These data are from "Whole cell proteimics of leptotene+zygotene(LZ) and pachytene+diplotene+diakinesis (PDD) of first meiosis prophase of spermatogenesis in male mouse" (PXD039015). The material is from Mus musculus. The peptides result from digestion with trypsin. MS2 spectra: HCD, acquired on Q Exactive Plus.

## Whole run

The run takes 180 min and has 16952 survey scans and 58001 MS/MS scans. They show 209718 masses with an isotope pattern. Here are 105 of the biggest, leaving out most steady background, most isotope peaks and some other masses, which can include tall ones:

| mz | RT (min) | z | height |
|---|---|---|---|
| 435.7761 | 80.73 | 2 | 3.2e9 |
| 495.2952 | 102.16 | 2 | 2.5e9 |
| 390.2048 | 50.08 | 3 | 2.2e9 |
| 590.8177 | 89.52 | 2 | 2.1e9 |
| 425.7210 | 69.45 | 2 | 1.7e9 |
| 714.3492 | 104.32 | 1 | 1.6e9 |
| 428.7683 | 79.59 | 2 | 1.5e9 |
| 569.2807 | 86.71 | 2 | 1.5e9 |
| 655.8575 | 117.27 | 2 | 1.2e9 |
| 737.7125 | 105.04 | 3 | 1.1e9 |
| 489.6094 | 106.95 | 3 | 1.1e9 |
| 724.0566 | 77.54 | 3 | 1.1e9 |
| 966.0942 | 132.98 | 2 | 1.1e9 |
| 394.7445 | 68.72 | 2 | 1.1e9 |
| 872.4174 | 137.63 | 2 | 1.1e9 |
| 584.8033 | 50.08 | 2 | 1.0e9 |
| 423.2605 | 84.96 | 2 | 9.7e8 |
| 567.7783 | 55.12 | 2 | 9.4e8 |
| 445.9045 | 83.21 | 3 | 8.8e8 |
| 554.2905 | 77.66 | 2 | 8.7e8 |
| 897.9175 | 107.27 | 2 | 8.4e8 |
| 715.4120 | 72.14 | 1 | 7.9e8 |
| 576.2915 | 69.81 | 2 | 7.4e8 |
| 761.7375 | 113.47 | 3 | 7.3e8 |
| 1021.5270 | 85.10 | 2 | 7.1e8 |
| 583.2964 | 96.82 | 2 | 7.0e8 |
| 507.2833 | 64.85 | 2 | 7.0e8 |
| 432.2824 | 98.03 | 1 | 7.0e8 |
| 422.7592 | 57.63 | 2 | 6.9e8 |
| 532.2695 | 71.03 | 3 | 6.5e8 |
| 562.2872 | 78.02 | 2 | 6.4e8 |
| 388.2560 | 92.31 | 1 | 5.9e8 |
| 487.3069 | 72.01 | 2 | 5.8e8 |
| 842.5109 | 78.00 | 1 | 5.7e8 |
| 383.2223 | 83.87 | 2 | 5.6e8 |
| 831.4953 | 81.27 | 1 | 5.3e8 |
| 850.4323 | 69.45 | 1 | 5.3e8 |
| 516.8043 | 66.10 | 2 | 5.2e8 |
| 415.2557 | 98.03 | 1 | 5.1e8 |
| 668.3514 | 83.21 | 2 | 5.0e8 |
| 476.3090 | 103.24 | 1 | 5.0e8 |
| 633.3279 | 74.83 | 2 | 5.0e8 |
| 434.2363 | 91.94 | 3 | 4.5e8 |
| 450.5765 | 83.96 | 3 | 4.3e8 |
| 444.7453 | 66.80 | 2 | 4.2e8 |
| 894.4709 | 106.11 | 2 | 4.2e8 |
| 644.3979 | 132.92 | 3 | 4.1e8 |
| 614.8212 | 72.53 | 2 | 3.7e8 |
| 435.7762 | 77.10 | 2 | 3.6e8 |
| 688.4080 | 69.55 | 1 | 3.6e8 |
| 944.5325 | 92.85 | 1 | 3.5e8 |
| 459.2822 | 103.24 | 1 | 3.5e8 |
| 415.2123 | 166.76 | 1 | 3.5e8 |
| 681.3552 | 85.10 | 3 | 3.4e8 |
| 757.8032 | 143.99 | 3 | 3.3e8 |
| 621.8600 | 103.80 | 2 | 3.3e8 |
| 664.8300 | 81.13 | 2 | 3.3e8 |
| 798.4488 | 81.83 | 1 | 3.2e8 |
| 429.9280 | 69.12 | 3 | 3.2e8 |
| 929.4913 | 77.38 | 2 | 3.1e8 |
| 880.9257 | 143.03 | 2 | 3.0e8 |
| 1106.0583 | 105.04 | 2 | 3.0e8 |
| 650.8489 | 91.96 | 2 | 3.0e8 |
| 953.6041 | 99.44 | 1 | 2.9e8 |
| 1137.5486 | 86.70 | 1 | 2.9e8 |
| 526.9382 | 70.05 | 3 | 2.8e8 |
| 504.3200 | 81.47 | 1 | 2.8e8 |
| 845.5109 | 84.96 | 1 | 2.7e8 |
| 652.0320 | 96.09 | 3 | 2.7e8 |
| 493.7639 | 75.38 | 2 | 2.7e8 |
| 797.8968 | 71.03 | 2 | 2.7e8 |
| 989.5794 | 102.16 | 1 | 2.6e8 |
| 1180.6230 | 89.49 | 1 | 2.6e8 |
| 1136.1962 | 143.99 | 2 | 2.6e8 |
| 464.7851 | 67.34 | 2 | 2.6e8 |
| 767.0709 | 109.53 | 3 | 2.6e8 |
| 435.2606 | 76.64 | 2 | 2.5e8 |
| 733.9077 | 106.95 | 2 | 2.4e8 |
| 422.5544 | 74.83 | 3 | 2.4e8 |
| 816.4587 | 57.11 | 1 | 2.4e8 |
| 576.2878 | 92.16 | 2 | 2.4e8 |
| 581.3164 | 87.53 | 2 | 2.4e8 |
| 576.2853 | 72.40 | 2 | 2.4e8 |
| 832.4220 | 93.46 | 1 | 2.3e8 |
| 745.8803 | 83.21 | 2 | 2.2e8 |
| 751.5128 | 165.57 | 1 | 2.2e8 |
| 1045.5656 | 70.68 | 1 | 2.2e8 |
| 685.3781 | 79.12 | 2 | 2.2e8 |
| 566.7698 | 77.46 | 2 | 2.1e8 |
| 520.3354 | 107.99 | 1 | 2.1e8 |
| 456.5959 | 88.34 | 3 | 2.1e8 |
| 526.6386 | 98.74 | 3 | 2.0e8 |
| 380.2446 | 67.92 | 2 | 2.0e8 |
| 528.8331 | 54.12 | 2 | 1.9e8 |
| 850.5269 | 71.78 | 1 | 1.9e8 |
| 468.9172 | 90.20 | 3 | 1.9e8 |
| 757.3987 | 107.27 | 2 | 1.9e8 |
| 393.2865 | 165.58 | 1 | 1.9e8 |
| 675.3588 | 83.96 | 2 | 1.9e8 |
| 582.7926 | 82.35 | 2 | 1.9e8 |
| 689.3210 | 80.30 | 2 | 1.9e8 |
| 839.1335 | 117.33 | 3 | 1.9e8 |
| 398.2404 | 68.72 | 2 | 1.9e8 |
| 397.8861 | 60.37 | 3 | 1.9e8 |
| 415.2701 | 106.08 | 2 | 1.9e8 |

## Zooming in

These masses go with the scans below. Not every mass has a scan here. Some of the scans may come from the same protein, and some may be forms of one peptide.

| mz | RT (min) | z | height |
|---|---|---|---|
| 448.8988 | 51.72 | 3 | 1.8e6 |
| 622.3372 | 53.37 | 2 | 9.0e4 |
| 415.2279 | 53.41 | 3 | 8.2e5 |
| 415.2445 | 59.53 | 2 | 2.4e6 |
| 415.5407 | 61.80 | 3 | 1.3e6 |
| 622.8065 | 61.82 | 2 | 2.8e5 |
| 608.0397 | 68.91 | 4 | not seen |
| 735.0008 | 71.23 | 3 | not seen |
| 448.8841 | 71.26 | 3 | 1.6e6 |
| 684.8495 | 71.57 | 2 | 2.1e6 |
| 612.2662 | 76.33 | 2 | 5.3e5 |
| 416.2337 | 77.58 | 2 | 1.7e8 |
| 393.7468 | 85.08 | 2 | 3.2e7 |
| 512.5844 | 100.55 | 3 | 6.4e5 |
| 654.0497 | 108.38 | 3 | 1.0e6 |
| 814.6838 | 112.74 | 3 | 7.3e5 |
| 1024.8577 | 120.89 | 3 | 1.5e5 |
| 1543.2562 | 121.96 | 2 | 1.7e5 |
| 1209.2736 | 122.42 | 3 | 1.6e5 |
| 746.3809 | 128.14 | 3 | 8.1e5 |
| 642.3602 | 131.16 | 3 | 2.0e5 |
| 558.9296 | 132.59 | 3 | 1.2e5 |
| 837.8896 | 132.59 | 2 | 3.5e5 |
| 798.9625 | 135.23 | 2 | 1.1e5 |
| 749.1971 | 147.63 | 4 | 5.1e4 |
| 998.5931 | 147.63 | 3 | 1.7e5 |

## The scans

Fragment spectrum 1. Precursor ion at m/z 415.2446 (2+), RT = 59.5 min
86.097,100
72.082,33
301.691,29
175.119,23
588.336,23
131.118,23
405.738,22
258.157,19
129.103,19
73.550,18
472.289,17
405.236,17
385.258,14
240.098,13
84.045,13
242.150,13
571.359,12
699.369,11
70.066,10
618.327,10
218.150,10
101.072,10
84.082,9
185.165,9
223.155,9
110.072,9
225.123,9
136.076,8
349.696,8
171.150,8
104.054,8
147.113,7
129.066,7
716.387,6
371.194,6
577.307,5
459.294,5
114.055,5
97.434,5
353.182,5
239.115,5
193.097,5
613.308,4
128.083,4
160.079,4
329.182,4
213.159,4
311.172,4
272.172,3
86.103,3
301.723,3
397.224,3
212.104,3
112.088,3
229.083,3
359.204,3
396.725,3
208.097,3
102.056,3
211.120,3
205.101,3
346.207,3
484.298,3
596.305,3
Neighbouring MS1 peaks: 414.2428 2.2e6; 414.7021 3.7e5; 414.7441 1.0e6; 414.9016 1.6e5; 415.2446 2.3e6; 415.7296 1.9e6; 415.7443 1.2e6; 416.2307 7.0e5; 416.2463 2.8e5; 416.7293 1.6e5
Match: LQELQAK (70%); alternatively LQEIQAK (25%)
Mass alone cannot separate the I and L versions.
Protein: Putative E3 ubiquitin-protein ligase UBR7 (Ubr7, Q8BU04)
Assignments under the best match: y1 at 147.113 | y2 at 218.150 | y3 at 346.207 | y4 at 459.294 | y5 at 588.336 | y6 at 716.387 | b2 at 242.150 | b3 at 371.194 | y1-H2O at 129.103 | y3-NH3 at 329.182 | y6-NH3 at 699.369 | y6-H2O++ at 349.696 | b2-NH3 at 225.123 | b3-H2O at 353.182 | imm(E-H2O) at 84.045 | imm(K-NH3) at 84.082 | imm(L/I) at 86.097 | imm(Q) at 101.072 | imm(E) at 102.056

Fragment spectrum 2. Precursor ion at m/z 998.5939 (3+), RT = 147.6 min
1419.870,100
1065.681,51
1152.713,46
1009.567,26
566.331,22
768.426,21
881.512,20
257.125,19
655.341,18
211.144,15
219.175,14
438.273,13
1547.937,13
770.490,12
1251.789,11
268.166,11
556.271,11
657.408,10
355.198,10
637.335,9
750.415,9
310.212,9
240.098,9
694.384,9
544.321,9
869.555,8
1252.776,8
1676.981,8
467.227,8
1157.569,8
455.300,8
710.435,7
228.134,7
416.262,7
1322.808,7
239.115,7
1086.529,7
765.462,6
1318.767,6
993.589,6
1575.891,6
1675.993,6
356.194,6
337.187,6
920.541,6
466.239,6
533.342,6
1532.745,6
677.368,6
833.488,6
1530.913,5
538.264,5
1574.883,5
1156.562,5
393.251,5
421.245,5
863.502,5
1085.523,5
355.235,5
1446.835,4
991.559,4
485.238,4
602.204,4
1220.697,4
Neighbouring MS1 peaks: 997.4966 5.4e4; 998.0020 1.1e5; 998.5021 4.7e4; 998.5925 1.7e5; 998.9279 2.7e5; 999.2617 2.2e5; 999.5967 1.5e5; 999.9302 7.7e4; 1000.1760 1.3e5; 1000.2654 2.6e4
Match: AGPTSAAVLLQPLVQQPAVSPVVLIQGAIR (99%)
Protein: Cyclic AMP-dependent transcription factor ATF-6 beta (Atf6b, O35451)
Assignments: y4 at 416.262 | y5 at 544.321 | y6 at 657.408 | y7 at 770.490 | y8 at 869.555 | y10 at 1065.681 | y10++ at 533.342 | y11 at 1152.713 | y12 at 1251.789 | y13 at 1322.808 | y14 at 1419.870 | y14++ at 710.435 | y15 at 1547.937 | y16 at 1675.993 | b6 at 485.238 | b7 at 556.271 | b8 at 655.341 | b9 at 768.426 | b10 at 881.512 | b11 at 1009.567 | b14 at 1318.767 | b15 at 1446.835 | b16 at 1574.883 | y15-NH3 at 1530.913 | y15-H2O++ at 765.462 | b6-H2O at 467.227 | b7-H2O at 538.264 | b8-H2O at 637.335 | b9-H2O at 750.415 | b10-H2O at 863.502 | b11-H2O at 991.559 | internal PL at 211.144 | internal VQ at 228.134 | internal QQ at 257.125 | internal PAV at 268.166 | internal PLV at 310.212 | internal PAVS at 355.198 | internal LLQ at 355.235 | internal VQQ at 356.194 | internal QPLV at 438.273 | internal PLVQQ at 566.331 | b16 M+1 at 1575.891

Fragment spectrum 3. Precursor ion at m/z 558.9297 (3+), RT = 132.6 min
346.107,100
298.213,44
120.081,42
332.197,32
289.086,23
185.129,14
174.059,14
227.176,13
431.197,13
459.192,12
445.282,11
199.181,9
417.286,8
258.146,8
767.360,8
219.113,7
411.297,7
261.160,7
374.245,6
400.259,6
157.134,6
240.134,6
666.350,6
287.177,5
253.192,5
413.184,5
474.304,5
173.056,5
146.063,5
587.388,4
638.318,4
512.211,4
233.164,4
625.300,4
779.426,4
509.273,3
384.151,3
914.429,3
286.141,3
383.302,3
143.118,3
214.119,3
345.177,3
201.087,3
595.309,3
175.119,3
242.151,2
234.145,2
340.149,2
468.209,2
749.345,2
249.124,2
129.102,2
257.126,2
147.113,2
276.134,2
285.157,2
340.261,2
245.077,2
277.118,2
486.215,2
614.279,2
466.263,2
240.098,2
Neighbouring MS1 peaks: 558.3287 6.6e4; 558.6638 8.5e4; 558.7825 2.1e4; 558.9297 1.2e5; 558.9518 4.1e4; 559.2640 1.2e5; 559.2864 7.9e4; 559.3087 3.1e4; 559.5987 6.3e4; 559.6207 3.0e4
Match: EDIQQFFEEFQSK (99%)
Protein: Putative E3 ubiquitin-protein ligase UBR7 (Ubr7, Q8BU04)
Assignments: y1 at 147.113 | y2 at 234.145 | y4 at 509.273 | y5 at 638.318 | y6 at 767.360 | y7 at 914.429 | b2 at 245.077 | b4 at 486.215 | b5 at 614.279 | y1-H2O at 129.102 | y3-NH3 at 345.177 | y6-H2O at 749.345 | b3-H2O at 340.149 | b4-H2O at 468.209 | imm(F) at 120.081

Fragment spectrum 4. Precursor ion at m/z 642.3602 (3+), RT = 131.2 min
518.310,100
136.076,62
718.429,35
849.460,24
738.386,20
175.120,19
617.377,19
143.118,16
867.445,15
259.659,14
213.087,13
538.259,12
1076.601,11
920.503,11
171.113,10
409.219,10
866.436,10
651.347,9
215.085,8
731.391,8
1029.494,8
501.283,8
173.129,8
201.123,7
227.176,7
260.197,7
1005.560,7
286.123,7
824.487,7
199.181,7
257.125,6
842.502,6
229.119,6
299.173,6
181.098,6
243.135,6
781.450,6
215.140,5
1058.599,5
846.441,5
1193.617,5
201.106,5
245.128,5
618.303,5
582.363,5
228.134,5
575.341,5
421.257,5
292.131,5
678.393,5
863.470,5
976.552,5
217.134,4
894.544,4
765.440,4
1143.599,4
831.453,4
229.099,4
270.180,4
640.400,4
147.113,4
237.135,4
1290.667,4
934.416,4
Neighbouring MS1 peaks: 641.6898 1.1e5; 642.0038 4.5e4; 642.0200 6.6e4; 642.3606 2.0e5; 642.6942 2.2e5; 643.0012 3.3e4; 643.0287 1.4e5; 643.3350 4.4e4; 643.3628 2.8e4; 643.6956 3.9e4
Match: GLVEKLTTYAMTVPFVR (99%)
Protein: Trifunctional enzyme subunit alpha, mitochondrial (Hadha, Q8BMS1)
Assignments: y1 at 175.120 | y3 at 421.257 | y4 at 518.310 | y4++ at 259.659 | y5 at 617.377 | y6 at 718.429 | y7 at 849.460 | y8 at 920.503 | b2 at 171.113 | b3 at 270.180 | b6 at 640.400 | b8 at 842.502 | b9 at 1005.560 | b10 at 1076.601 | y4-NH3 at 501.283 | y7-H2O at 831.453 | b8-H2O at 824.487 | b10-H2O at 1058.599 | b12-H2O at 1290.667 | a2 at 143.118 | internal TV-CO at 173.129 | internal TV at 201.123 | internal LT at 215.140 | internal PF-CO at 217.134 | internal VE at 229.119 | internal PF at 245.128 | imm(Y) at 136.076
Likely also present: LLQQVAQIYQSIEFSR [z=3] - b2 at 227.176 | y3 at 409.219 | y4 at 538.259 | b5 at 582.363 | y5 at 651.347 | y7 at 866.436 | b8 at 894.544

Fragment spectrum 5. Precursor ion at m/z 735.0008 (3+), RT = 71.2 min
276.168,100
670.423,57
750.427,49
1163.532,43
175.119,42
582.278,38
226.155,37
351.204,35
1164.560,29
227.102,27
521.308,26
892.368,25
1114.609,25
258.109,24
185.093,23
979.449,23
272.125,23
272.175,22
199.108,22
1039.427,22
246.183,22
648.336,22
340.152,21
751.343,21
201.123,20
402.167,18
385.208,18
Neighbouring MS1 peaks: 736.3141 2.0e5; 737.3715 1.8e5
Match: EPSHDTTAAEPSEVEESATSK selected as M+1 (60%); alternatively anything else (40%)
Protein: Ubiquitin carboxyl-terminal hydrolase 28 (Usp28, Q5I043), if the peptide is right
Assignments: y7 at 751.343 | y9 at 979.449 | y11 at 1163.532 | y11++ at 582.278 | b2 at 227.102 | b10 at 1039.427 | b9-H2O at 892.368 | a2 at 199.108 | internal AAE at 272.125

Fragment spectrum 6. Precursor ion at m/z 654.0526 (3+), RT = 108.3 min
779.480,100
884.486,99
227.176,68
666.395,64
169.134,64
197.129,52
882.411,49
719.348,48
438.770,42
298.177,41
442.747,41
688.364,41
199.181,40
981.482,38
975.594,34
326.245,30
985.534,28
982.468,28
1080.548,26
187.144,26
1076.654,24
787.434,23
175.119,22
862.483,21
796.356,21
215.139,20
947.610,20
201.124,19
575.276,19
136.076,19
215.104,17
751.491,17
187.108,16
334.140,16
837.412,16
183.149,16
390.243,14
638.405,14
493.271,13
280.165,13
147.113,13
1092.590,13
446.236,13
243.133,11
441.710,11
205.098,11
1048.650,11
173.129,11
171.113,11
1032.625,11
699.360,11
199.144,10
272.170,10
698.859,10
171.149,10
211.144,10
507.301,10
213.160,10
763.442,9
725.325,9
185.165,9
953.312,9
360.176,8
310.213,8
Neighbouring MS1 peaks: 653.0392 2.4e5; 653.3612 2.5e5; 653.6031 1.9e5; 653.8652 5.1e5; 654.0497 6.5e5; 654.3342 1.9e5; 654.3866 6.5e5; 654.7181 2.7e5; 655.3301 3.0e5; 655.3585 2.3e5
Match: GLRPLELPVTPVIEQGNK (90%)
Protein: Spindlin interactor and repressor of chromatin-binding protein (Spindoc, Q05AH6)
Assignments: y1 at 147.113 | y4 at 446.236 | y5 at 575.276 | y6 at 688.364 | y7 at 787.434 | y8 at 884.486 | y8++ at 442.747 | y9 at 985.534 | y9++ at 493.271 | b2 at 171.113 | b6 at 666.395 | b7 at 779.480 | b7++ at 390.243 | b8++ at 438.770 | b9 at 975.594 | b10 at 1076.654 | a6 at 638.405 | a9 at 947.610 | a10 at 1048.650 | internal PVT-H2O at 280.165 | internal PVT at 298.177 | internal LPV at 310.213

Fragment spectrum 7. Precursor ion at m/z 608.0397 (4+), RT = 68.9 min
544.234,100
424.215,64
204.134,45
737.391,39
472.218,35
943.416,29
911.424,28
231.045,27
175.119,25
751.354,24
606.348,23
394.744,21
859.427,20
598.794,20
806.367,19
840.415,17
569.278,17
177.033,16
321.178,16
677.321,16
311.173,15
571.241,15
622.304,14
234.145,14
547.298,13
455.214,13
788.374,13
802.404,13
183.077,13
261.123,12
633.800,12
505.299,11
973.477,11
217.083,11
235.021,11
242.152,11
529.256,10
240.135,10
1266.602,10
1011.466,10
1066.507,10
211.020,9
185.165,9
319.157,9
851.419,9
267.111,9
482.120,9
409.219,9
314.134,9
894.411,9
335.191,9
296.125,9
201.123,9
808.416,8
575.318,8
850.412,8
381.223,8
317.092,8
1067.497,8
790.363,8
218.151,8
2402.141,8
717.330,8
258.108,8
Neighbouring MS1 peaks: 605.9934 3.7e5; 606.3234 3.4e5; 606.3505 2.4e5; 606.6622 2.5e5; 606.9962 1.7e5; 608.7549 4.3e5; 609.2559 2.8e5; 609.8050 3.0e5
Match: VKEPSHDTTAAEPSEVEESATSK (90%)
Protein: Ubiquitin carboxyl-terminal hydrolase 28 (Usp28, Q5I043)
Assignments: y2 at 234.145 | y3 at 335.191 | y6 at 622.304 | y7 at 751.354 | y8 at 850.412 | b10 at 1066.507 | b11++ at 569.278 | b12 at 1266.602 | b12++ at 633.800 | b13+++ at 455.214 | b15++ at 790.363 | b14-NH3++ at 717.330

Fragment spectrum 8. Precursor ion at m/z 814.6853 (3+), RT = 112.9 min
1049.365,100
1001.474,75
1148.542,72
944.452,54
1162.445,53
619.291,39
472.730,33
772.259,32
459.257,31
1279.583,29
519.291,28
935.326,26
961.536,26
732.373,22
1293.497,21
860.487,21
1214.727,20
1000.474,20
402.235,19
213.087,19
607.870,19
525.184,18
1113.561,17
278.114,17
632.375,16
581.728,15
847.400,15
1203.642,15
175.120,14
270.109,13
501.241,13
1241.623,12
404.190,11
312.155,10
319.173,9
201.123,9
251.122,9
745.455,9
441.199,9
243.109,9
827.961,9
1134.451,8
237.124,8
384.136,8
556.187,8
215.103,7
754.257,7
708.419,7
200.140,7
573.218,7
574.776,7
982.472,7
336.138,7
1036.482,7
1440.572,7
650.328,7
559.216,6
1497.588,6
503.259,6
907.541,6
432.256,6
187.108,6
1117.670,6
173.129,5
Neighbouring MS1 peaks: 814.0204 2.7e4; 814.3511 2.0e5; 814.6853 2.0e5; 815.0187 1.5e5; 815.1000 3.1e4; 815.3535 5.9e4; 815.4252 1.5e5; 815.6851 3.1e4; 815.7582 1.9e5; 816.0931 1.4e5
Match: TYMSENAMGSTMVEEQFVGGDR selected as M+3 (55%); alternatively anything else (45%)
Protein: GPI-anchor transamidase component GPAA1 (Gpaa1, Q9WTK3), if the peptide is right
Assignments: y1 at 175.120 | y4 at 404.190 | y5 at 503.259 | y6 at 650.328 | y9 at 1036.482 | a2 at 237.124

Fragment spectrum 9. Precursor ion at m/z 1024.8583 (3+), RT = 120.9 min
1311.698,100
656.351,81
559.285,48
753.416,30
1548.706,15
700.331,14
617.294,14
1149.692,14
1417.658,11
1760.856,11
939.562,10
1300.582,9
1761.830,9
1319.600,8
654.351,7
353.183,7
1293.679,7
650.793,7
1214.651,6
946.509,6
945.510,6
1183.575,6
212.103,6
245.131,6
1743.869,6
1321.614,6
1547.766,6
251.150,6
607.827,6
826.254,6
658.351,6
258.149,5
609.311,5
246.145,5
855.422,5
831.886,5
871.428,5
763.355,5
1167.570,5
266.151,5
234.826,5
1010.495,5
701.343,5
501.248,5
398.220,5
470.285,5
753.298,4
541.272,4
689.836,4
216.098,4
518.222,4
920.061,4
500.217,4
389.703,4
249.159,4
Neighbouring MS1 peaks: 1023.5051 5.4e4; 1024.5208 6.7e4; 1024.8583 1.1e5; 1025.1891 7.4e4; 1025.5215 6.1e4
Match: GPSEFVSSPAGNTSVMLVPPASSTLVPNSNK selected as M+1 (90%)
Protein: Protein transport protein Sec16A (Sec16a, E9QAT4)
Assignments: y5 at 559.285 | y6 at 658.351 | y12 at 1214.651 | y12++ at 607.827 | y13 at 1311.698 | y13++ at 656.351 | b5 at 518.222 | b6 at 617.294 | b15 at 1417.658 | b16 at 1548.706 | b18 at 1760.856 | y5-H2O at 541.272 | y7-H2O at 753.416 | y13-H2O at 1293.679 | b5-H2O at 500.217 | b14-H2O at 1300.582 | internal PN at 212.103 | internal NT at 216.098 | internal ML at 245.131 | internal PPA at 266.151 | internal PPAS at 353.183

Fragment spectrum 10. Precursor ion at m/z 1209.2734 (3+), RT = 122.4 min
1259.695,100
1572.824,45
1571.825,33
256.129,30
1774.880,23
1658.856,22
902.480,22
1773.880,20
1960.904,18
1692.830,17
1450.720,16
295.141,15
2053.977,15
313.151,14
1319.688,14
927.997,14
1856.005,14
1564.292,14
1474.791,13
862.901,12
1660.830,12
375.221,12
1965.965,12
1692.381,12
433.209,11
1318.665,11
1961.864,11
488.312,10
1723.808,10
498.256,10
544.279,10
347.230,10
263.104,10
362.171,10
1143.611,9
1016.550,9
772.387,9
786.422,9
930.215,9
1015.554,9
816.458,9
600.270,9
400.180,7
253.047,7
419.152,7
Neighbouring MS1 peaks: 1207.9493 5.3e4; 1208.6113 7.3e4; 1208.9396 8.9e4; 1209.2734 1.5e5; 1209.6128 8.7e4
Match: LEPASPSSSVHSEASLLSADSPSQPFIGEEVLEVK selected as M+2 (90%)
Protein: Cyclic AMP-dependent transcription factor ATF-6 beta (Atf6b, O35451)
Assignments: y3 at 375.221 | y4 at 488.312 | y8 at 902.480 | y9 at 1015.554 | y11 at 1259.695 | y13 at 1474.791 | y14 at 1571.825 | y14++ at 786.422 | y15 at 1658.856 | y16 at 1773.880 | b5 at 498.256 | b17 at 1692.830 | b20 at 1965.965 | internal PAS at 256.129 | internal PSQ-H2O at 295.141 | internal PSQ at 313.151 | internal SPSQ at 400.180 | y9 M+1 at 1016.550 | y14 M+1 at 1572.824 | y16 M+1 at 1774.880

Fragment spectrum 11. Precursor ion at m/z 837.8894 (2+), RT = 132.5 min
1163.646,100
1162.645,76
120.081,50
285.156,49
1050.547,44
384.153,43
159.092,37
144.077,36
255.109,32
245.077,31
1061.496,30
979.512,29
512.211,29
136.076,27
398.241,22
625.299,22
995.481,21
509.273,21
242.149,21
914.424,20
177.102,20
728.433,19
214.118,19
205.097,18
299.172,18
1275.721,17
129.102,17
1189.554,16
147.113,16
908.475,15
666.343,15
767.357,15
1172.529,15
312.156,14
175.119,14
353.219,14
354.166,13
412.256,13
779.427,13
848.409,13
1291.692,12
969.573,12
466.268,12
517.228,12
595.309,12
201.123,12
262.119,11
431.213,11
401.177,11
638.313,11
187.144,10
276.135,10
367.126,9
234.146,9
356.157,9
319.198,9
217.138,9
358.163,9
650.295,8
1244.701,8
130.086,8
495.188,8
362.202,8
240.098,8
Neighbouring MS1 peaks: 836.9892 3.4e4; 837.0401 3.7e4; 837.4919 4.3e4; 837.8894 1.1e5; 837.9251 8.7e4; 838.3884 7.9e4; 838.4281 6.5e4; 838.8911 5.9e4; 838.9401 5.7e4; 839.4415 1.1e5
The same neutral mass as scan 3, at another charge and at about the same time. Shared peaks include scan 3's b2, y1, y2, y4, y5, y6 and y7.
Match: EDIQQFFEEFQSK (99%)
Protein: Putative E3 ubiquitin-protein ligase UBR7 (Ubr7, Q8BU04)
Assignments: y1 at 147.113 | y2 at 234.146 | y3 at 362.202 | y4 at 509.273 | y5 at 638.313 | y6 at 767.357 | y7 at 914.424 | y8 at 1061.496 | y9 at 1189.554 | b2 at 245.077 | b3 at 358.163 | y1-H2O at 129.102 | y1-NH3 at 130.086 | y9-NH3 at 1172.529 | imm(F) at 120.081

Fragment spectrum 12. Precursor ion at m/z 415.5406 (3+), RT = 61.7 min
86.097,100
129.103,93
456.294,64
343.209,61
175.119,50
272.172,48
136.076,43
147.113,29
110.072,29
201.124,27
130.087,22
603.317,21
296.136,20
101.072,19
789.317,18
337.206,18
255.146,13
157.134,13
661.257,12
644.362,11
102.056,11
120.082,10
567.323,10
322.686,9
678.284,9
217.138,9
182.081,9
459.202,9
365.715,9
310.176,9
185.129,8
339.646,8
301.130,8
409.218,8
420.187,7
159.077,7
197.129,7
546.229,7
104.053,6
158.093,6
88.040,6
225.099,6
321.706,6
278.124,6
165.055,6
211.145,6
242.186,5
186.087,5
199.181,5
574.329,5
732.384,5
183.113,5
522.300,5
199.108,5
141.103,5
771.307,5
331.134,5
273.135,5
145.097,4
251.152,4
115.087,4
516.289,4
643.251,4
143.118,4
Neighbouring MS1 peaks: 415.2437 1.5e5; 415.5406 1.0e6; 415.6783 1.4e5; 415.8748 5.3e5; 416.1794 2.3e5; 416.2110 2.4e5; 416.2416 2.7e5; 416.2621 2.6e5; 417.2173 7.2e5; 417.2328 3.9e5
Match: ASHYSDQLAPR (99%)
Protein: Protein transport protein Sec16A (Sec16a, E9QAT4)
Assignments: y1 at 175.119 | y2 at 272.172 | y3 at 343.209 | y4 at 456.294 | b2 at 159.077 | b3 at 296.136 | b4 at 459.202 | b5 at 546.229 | b6 at 661.257 | b6++ at 331.134 | b7 at 789.317 | y1-NH3 at 158.093 | y2-NH3 at 255.146 | y5-NH3 at 567.323 | b3-H2O at 278.124 | b6-H2O at 643.251 | b7-H2O at 771.307 | internal LA-CO at 157.134 | internal LA at 185.129 | internal SH at 225.099 | internal HY-CO at 273.135 | internal HY at 301.130 | imm(L/I) at 86.097 | imm(D) at 88.040 | imm(Q) at 101.072 | imm(H) at 110.072 | imm(Y) at 136.076

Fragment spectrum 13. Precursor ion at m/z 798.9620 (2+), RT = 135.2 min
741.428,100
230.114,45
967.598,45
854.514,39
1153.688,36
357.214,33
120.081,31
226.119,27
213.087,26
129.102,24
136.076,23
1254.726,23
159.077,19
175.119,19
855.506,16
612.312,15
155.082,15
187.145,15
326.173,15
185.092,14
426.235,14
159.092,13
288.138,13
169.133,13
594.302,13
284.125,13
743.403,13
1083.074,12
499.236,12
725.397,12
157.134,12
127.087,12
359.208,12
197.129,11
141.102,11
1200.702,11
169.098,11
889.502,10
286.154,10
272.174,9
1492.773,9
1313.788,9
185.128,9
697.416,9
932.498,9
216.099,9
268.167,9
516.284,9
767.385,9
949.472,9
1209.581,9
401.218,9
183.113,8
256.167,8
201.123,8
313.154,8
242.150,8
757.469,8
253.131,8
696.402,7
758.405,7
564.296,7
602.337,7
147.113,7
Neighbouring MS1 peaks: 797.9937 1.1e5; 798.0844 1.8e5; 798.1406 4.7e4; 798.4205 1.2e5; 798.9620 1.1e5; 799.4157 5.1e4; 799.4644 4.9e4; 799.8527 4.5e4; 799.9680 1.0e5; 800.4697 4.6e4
Match: SAALTWLIPTLASPR (99%)
Protein: GATA zinc finger domain-containing protein 1 (Gatad1, Q920S3)
Assignments: y1 at 175.119 | y2 at 272.174 | y3 at 359.208 | y7 at 741.428 | y8 at 854.514 | y9 at 967.598 | y10 at 1153.688 | y11 at 1254.726 | b2 at 159.077 | b3 at 230.114 | b7 at 743.403 | b5-H2O at 426.235 | b6-H2O at 612.312 | b7-H2O at 725.397 | internal AL-CO at 157.134 | internal SP at 185.092 | internal AL at 185.128 | internal AAL at 256.167 | internal TW at 288.138 | internal AALT at 357.214 | internal LTW at 401.218 | imm(W) at 159.092

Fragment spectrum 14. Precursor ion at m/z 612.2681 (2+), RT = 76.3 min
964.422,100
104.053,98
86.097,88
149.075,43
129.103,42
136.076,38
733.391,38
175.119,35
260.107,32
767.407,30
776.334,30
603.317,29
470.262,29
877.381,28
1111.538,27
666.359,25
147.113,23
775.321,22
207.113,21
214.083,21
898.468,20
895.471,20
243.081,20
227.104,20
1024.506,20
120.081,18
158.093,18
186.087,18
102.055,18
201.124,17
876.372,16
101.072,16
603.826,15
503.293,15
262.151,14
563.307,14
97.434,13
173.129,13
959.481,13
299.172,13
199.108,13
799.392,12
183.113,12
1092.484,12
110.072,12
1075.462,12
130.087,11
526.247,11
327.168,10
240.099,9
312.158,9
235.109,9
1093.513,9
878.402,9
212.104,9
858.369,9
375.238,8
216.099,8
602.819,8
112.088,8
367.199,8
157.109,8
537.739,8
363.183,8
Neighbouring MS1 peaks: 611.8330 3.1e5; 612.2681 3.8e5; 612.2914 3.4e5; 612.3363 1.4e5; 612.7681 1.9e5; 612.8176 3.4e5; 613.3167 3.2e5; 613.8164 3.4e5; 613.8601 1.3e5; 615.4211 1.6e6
Match: MQSTYSYGMR (99%)
Protein: Double-stranded RNA-binding protein Staufen homolog 1 (Stau1, Q9Z108)
Assignments: y1 at 175.119 | y3 at 363.183 | y4 at 526.247 | y6 at 776.334 | y7 at 877.381 | y8 at 964.422 | y9 at 1092.484 | b2 at 260.107 | y1-H2O at 157.109 | y1-NH3 at 158.093 | y9-NH3 at 1075.462 | y9-H2O++ at 537.739 | b2-NH3 at 243.081 | imm(Q) at 101.072 | imm(M) at 104.053 | imm(R-NH3) at 112.088 | imm(Y) at 136.076

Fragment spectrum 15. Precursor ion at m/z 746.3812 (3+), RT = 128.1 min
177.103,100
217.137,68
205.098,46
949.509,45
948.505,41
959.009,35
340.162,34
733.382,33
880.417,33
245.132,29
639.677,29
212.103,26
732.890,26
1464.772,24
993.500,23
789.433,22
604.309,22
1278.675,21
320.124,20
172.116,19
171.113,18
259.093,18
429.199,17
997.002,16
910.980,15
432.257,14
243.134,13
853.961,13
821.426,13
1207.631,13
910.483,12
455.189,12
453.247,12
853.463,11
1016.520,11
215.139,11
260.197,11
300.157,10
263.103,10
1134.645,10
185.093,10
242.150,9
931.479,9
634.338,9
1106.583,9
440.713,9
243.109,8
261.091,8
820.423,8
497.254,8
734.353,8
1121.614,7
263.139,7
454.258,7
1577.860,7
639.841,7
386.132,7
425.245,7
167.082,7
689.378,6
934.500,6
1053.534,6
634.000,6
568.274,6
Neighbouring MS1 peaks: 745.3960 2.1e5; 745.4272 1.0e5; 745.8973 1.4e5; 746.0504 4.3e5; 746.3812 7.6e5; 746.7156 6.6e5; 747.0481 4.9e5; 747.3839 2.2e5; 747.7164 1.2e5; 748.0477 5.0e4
Match: GFDPNQISVATLLFEGDREK selected as M+1 (90%)
Assignments: y3 at 432.257 | y5 at 604.309 | y7 at 880.417 | y7++ at 440.713 | y8 at 993.500 | y8++ at 497.254 | y9 at 1106.583 | y10 at 1207.631 | y11 at 1278.675 | y11++ at 639.841 | y12++ at 689.378 | y13 at 1464.772 | y13++ at 732.890 | y14 at 1577.860 | y14++ at 789.433 | y15++ at 853.463 | y16++ at 910.483 | y17++ at 959.009 | y17+++ at 639.677 | y18++ at 1016.520 | b2 at 205.098 | b3 at 320.124 | a2 at 177.103 | internal VA at 171.113 | internal PN at 212.103 | internal TL at 215.139 | internal QI at 242.150 | internal NQ at 243.109 | internal FD at 263.103 | internal PNQ at 340.162 | internal PNQI at 453.247 | internal DPNQ at 455.189 | y15++ M+1 at 853.961 | y16++ M+1 at 910.980

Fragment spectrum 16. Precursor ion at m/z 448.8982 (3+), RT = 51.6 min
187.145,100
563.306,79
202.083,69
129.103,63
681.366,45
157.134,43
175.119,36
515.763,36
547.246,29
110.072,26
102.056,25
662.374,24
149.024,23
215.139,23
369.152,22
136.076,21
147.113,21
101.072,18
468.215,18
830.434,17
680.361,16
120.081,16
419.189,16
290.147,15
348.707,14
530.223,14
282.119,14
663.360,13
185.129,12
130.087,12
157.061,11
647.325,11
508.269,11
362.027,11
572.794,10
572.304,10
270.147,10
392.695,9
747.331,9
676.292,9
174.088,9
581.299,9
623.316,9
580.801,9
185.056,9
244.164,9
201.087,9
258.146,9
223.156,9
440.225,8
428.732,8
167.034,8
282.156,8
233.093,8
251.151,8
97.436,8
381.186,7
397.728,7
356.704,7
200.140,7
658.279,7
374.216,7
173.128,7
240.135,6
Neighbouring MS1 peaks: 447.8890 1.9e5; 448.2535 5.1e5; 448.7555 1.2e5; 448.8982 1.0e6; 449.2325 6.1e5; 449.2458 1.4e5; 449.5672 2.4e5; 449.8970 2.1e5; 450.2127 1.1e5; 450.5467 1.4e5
Match: SNISSGHVPHGPR (99%)
Protein: Double-stranded RNA-binding protein Staufen homolog 1 (Stau1, Q9Z108)
Assignments: y1 at 175.119 | y5 at 563.306 | y5++ at 282.156 | y6 at 662.374 | y8++ at 428.732 | y10++ at 515.763 | y11++ at 572.304 | b2 at 202.083 | b9++ at 440.225 | b2-NH3 at 185.056 | a2 at 174.088 | internal SGH at 282.119 | internal SSGH at 369.152 | internal SGHV at 381.186 | imm(H) at 110.072

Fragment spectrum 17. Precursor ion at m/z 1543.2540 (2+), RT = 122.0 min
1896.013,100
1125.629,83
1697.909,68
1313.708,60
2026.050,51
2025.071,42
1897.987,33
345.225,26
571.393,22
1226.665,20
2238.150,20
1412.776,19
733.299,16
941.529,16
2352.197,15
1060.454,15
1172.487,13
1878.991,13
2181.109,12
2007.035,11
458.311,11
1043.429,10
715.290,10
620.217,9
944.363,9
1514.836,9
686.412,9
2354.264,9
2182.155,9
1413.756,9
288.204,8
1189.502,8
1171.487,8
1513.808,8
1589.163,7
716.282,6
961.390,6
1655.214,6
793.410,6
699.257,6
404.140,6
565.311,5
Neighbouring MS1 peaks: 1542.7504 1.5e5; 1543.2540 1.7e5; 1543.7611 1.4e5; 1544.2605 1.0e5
Match: DTSSNDINGGVEPTPSTVSTPSPSADLLGLR selected as M+1 (99%)
Protein: AP-2 complex subunit alpha-1 (Ap2a1, P17426)
Assignments: y2 at 288.204 | y3 at 345.225 | y4 at 458.311 | y5 at 571.393 | y6 at 686.412 | y9 at 941.529 | y11 at 1125.629 | y12 at 1226.665 | y13 at 1313.708 | y14 at 1412.776 | y15 at 1513.808 | y17 at 1697.909 | y19 at 1896.013 | y20 at 2025.071 | y22 at 2181.109 | y23 at 2238.150 | y24 at 2352.197 | b6 at 620.217 | b7 at 733.299 | b10 at 961.390 | b11 at 1060.454 | b12 at 1189.502 | y19-NH3 at 1878.991 | y20-H2O at 2007.035 | b7-H2O at 715.290 | b7-NH3 at 716.282 | b10-NH3 at 944.363 | b11-NH3 at 1043.429 | b12-H2O at 1171.487 | b12-NH3 at 1172.487 | internal SSND at 404.140

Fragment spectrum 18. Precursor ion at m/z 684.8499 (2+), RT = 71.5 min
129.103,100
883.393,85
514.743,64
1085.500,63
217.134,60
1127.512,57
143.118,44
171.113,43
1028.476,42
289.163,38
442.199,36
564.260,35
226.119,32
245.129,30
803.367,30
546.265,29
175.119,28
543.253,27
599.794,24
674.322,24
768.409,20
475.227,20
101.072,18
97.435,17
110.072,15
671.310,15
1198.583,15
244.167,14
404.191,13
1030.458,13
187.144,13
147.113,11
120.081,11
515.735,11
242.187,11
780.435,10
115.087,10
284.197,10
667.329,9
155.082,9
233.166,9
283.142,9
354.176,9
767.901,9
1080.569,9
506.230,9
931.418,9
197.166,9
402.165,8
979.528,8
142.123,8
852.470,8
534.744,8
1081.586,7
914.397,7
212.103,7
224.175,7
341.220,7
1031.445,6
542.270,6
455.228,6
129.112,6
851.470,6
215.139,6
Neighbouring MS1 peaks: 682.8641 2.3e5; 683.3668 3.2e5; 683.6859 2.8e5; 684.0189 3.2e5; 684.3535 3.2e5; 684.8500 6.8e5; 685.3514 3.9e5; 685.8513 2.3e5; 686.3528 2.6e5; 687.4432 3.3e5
Match: KLPFPDETHER (99%)
Protein: GPI-anchor transamidase component GPAA1 (Gpaa1, Q9WTK3)
Assignments: y1 at 175.119 | y4 at 542.270 | y5 at 671.310 | y7 at 883.393 | y7++ at 442.199 | y8 at 1030.458 | y8++ at 515.735 | y9 at 1127.512 | y9++ at 564.260 | b2 at 242.187 | b2-H2O at 224.175 | imm(H) at 110.072 | imm(F) at 120.081 | imm(R) at 129.112

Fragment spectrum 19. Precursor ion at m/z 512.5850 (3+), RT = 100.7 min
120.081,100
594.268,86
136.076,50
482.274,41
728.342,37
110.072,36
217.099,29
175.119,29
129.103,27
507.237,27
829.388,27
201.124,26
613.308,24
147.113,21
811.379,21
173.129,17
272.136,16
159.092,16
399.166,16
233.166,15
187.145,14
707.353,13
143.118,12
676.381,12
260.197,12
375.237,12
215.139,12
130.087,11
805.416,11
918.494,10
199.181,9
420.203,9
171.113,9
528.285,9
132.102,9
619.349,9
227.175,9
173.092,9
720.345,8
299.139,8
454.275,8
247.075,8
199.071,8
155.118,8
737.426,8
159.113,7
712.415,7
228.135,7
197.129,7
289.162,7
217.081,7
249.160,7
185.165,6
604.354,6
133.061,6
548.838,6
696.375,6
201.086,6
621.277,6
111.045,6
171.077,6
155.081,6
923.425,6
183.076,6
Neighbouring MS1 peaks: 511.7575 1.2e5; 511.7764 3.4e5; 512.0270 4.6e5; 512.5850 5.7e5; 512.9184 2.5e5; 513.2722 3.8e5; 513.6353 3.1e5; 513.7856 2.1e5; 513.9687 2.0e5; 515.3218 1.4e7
Match: RDPLMDTLSSMNR (99%)
Protein: Putative E3 ubiquitin-protein ligase UBR7 (Ubr7, Q8BU04)
Assignments: y1 at 175.119 | y2 at 289.162 | y3 at 420.203 | y4 at 507.237 | y5 at 594.268 | y6 at 707.353 | y8 at 923.425 | b2 at 272.136 | b4 at 482.274 | b5 at 613.308 | b6 at 728.342 | b7 at 829.388 | b7-H2O at 811.379 | a4 at 454.275

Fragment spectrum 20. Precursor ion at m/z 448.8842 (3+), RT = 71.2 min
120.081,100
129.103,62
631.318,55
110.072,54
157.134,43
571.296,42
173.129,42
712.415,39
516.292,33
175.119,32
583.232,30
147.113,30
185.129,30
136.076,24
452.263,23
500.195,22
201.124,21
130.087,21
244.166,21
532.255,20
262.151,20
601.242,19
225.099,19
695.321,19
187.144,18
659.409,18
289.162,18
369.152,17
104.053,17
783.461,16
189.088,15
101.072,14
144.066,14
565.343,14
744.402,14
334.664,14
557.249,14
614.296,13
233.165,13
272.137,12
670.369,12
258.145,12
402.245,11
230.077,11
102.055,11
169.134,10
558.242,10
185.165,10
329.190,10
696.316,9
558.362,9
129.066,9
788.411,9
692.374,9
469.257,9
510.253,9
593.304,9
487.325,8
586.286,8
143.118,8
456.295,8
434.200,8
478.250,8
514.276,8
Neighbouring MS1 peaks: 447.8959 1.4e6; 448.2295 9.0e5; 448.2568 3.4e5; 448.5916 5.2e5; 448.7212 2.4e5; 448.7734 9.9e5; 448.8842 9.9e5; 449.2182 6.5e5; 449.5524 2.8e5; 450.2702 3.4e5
Match: HSSGMTLDNINR (99%)
Protein: NADPH-dependent 3-demethoxyubiquinone 3-hydroxylase, mitochondrial (Coq7, P97478)
Assignments: y1 at 175.119 | y2 at 289.162 | y3 at 402.245 | y4 at 516.292 | y5 at 631.318 | y6 at 744.402 | b2 at 225.099 | b4 at 369.152 | b5 at 500.195 | b6 at 601.242 | y2-NH3 at 272.137 | y5-NH3 at 614.296 | b6-H2O at 583.232 | b7-H2O at 696.316 | imm(M) at 104.053 | imm(H) at 110.072

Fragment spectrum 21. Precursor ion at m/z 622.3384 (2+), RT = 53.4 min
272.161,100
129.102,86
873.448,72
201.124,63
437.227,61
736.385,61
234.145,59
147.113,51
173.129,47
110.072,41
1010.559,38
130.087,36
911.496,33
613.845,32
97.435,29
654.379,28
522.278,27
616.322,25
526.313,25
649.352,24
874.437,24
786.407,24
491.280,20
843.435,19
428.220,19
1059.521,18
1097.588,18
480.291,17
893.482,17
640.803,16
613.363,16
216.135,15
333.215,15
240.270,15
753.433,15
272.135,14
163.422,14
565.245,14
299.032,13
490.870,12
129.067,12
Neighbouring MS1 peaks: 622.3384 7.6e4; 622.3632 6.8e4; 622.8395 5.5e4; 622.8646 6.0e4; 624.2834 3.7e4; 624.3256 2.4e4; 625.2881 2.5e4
Match: SLAVHSGTTGSVK (98%)
Protein: Serine/threonine/tyrosine-interacting protein (Styx, Q60969)
Assignments: y1 at 147.113 | y3 at 333.215 | y5 at 491.280 | y7 at 649.352 | y8 at 736.385 | y9 at 873.448 | y9++ at 437.227 | y11++ at 522.278 | b2 at 201.124 | b3 at 272.161 | y1-H2O at 129.102 | y1-NH3 at 130.087 | y9-H2O++ at 428.220 | a2 at 173.129 | imm(H) at 110.072

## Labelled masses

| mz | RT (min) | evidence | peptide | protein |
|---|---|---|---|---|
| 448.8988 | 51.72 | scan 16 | SNISSGHVPHGPR | Stau1 |
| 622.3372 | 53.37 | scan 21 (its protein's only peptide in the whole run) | SLAVHSGTTGSVK | Styx (rests on one peptide) |
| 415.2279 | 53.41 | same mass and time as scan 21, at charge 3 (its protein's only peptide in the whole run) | SLAVHSGTTGSVK | Styx (rests on one peptide) |
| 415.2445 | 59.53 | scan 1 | LQELQAK (I or L uncertain) | Ubr7 |
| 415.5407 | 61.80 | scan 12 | ASHYSDQLAPR | Sec16a |
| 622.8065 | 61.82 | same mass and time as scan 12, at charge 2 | ASHYSDQLAPR | Sec16a |
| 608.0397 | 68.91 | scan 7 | VKEPSHDTTAAEPSEVEESATSK | Usp28 |
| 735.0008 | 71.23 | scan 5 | EPSHDTTAAEPSEVEESATSK selected as M+1 (uncertain) | Usp28, if the peptide is right |
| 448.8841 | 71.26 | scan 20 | HSSGMTLDNINR | Coq7 |
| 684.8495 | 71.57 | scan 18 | KLPFPDETHER | Gpaa1 |
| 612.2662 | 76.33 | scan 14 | MQSTYSYGMR | Stau1 |
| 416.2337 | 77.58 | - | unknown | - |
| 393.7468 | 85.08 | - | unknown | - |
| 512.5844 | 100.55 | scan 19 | RDPLMDTLSSMNR | Ubr7 |
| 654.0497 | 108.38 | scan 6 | GLRPLELPVTPVIEQGNK | Spindoc |
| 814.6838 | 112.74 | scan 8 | TYMSENAMGSTMVEEQFVGGDR selected as M+3 (uncertain) | Gpaa1, if the peptide is right |
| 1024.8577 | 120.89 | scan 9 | GPSEFVSSPAGNTSVMLVPPASSTLVPNSNK selected as M+1 | Sec16a |
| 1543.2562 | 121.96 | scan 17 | DTSSNDINGGVEPTPSTVSTPSPSADLLGLR selected as M+1 | Ap2a1 |
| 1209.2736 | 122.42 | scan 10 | LEPASPSSSVHSEASLLSADSPSQPFIGEEVLEVK selected as M+2 | Atf6b |
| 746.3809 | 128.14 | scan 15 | GFDPNQISVATLLFEGDREK selected as M+1 | - |
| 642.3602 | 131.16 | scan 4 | GLVEKLTTYAMTVPFVR | Hadha |
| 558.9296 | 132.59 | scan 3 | EDIQQFFEEFQSK | Ubr7 |
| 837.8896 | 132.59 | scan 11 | EDIQQFFEEFQSK | Ubr7 |
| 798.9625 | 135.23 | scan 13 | SAALTWLIPTLASPR | Gatad1 |
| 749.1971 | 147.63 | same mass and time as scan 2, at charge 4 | AGPTSAAVLLQPLVQQPAVSPVVLIQGAIR | Atf6b |
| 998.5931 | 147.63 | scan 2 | AGPTSAAVLLQPLVQQPAVSPVVLIQGAIR | Atf6b |

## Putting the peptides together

- Scans 1, 3, 11 and 19: 3 peptides of Putative E3 ubiquitin-protein ligase UBR7 (Ubr7, Q8BU04). These scans cover residues 288-294, 354-366 and 400-412 of its 425 residues.
- Scans 2 and 10: 2 peptides of Cyclic AMP-dependent transcription factor ATF-6 beta (Atf6b, O35451). These scans cover residues 162-196 and 257-286 of its 699 residues.
- Scans 9 and 12: 2 peptides of Protein transport protein Sec16A (Sec16a, E9QAT4). These scans cover residues 968-998 and 1241-1251 of its 2357 residues.
- Scans 14 and 16: 2 peptides of Double-stranded RNA-binding protein Staufen homolog 1 (Stau1, Q9Z108). These scans cover residues 11-20 and 384-396 of its 487 residues.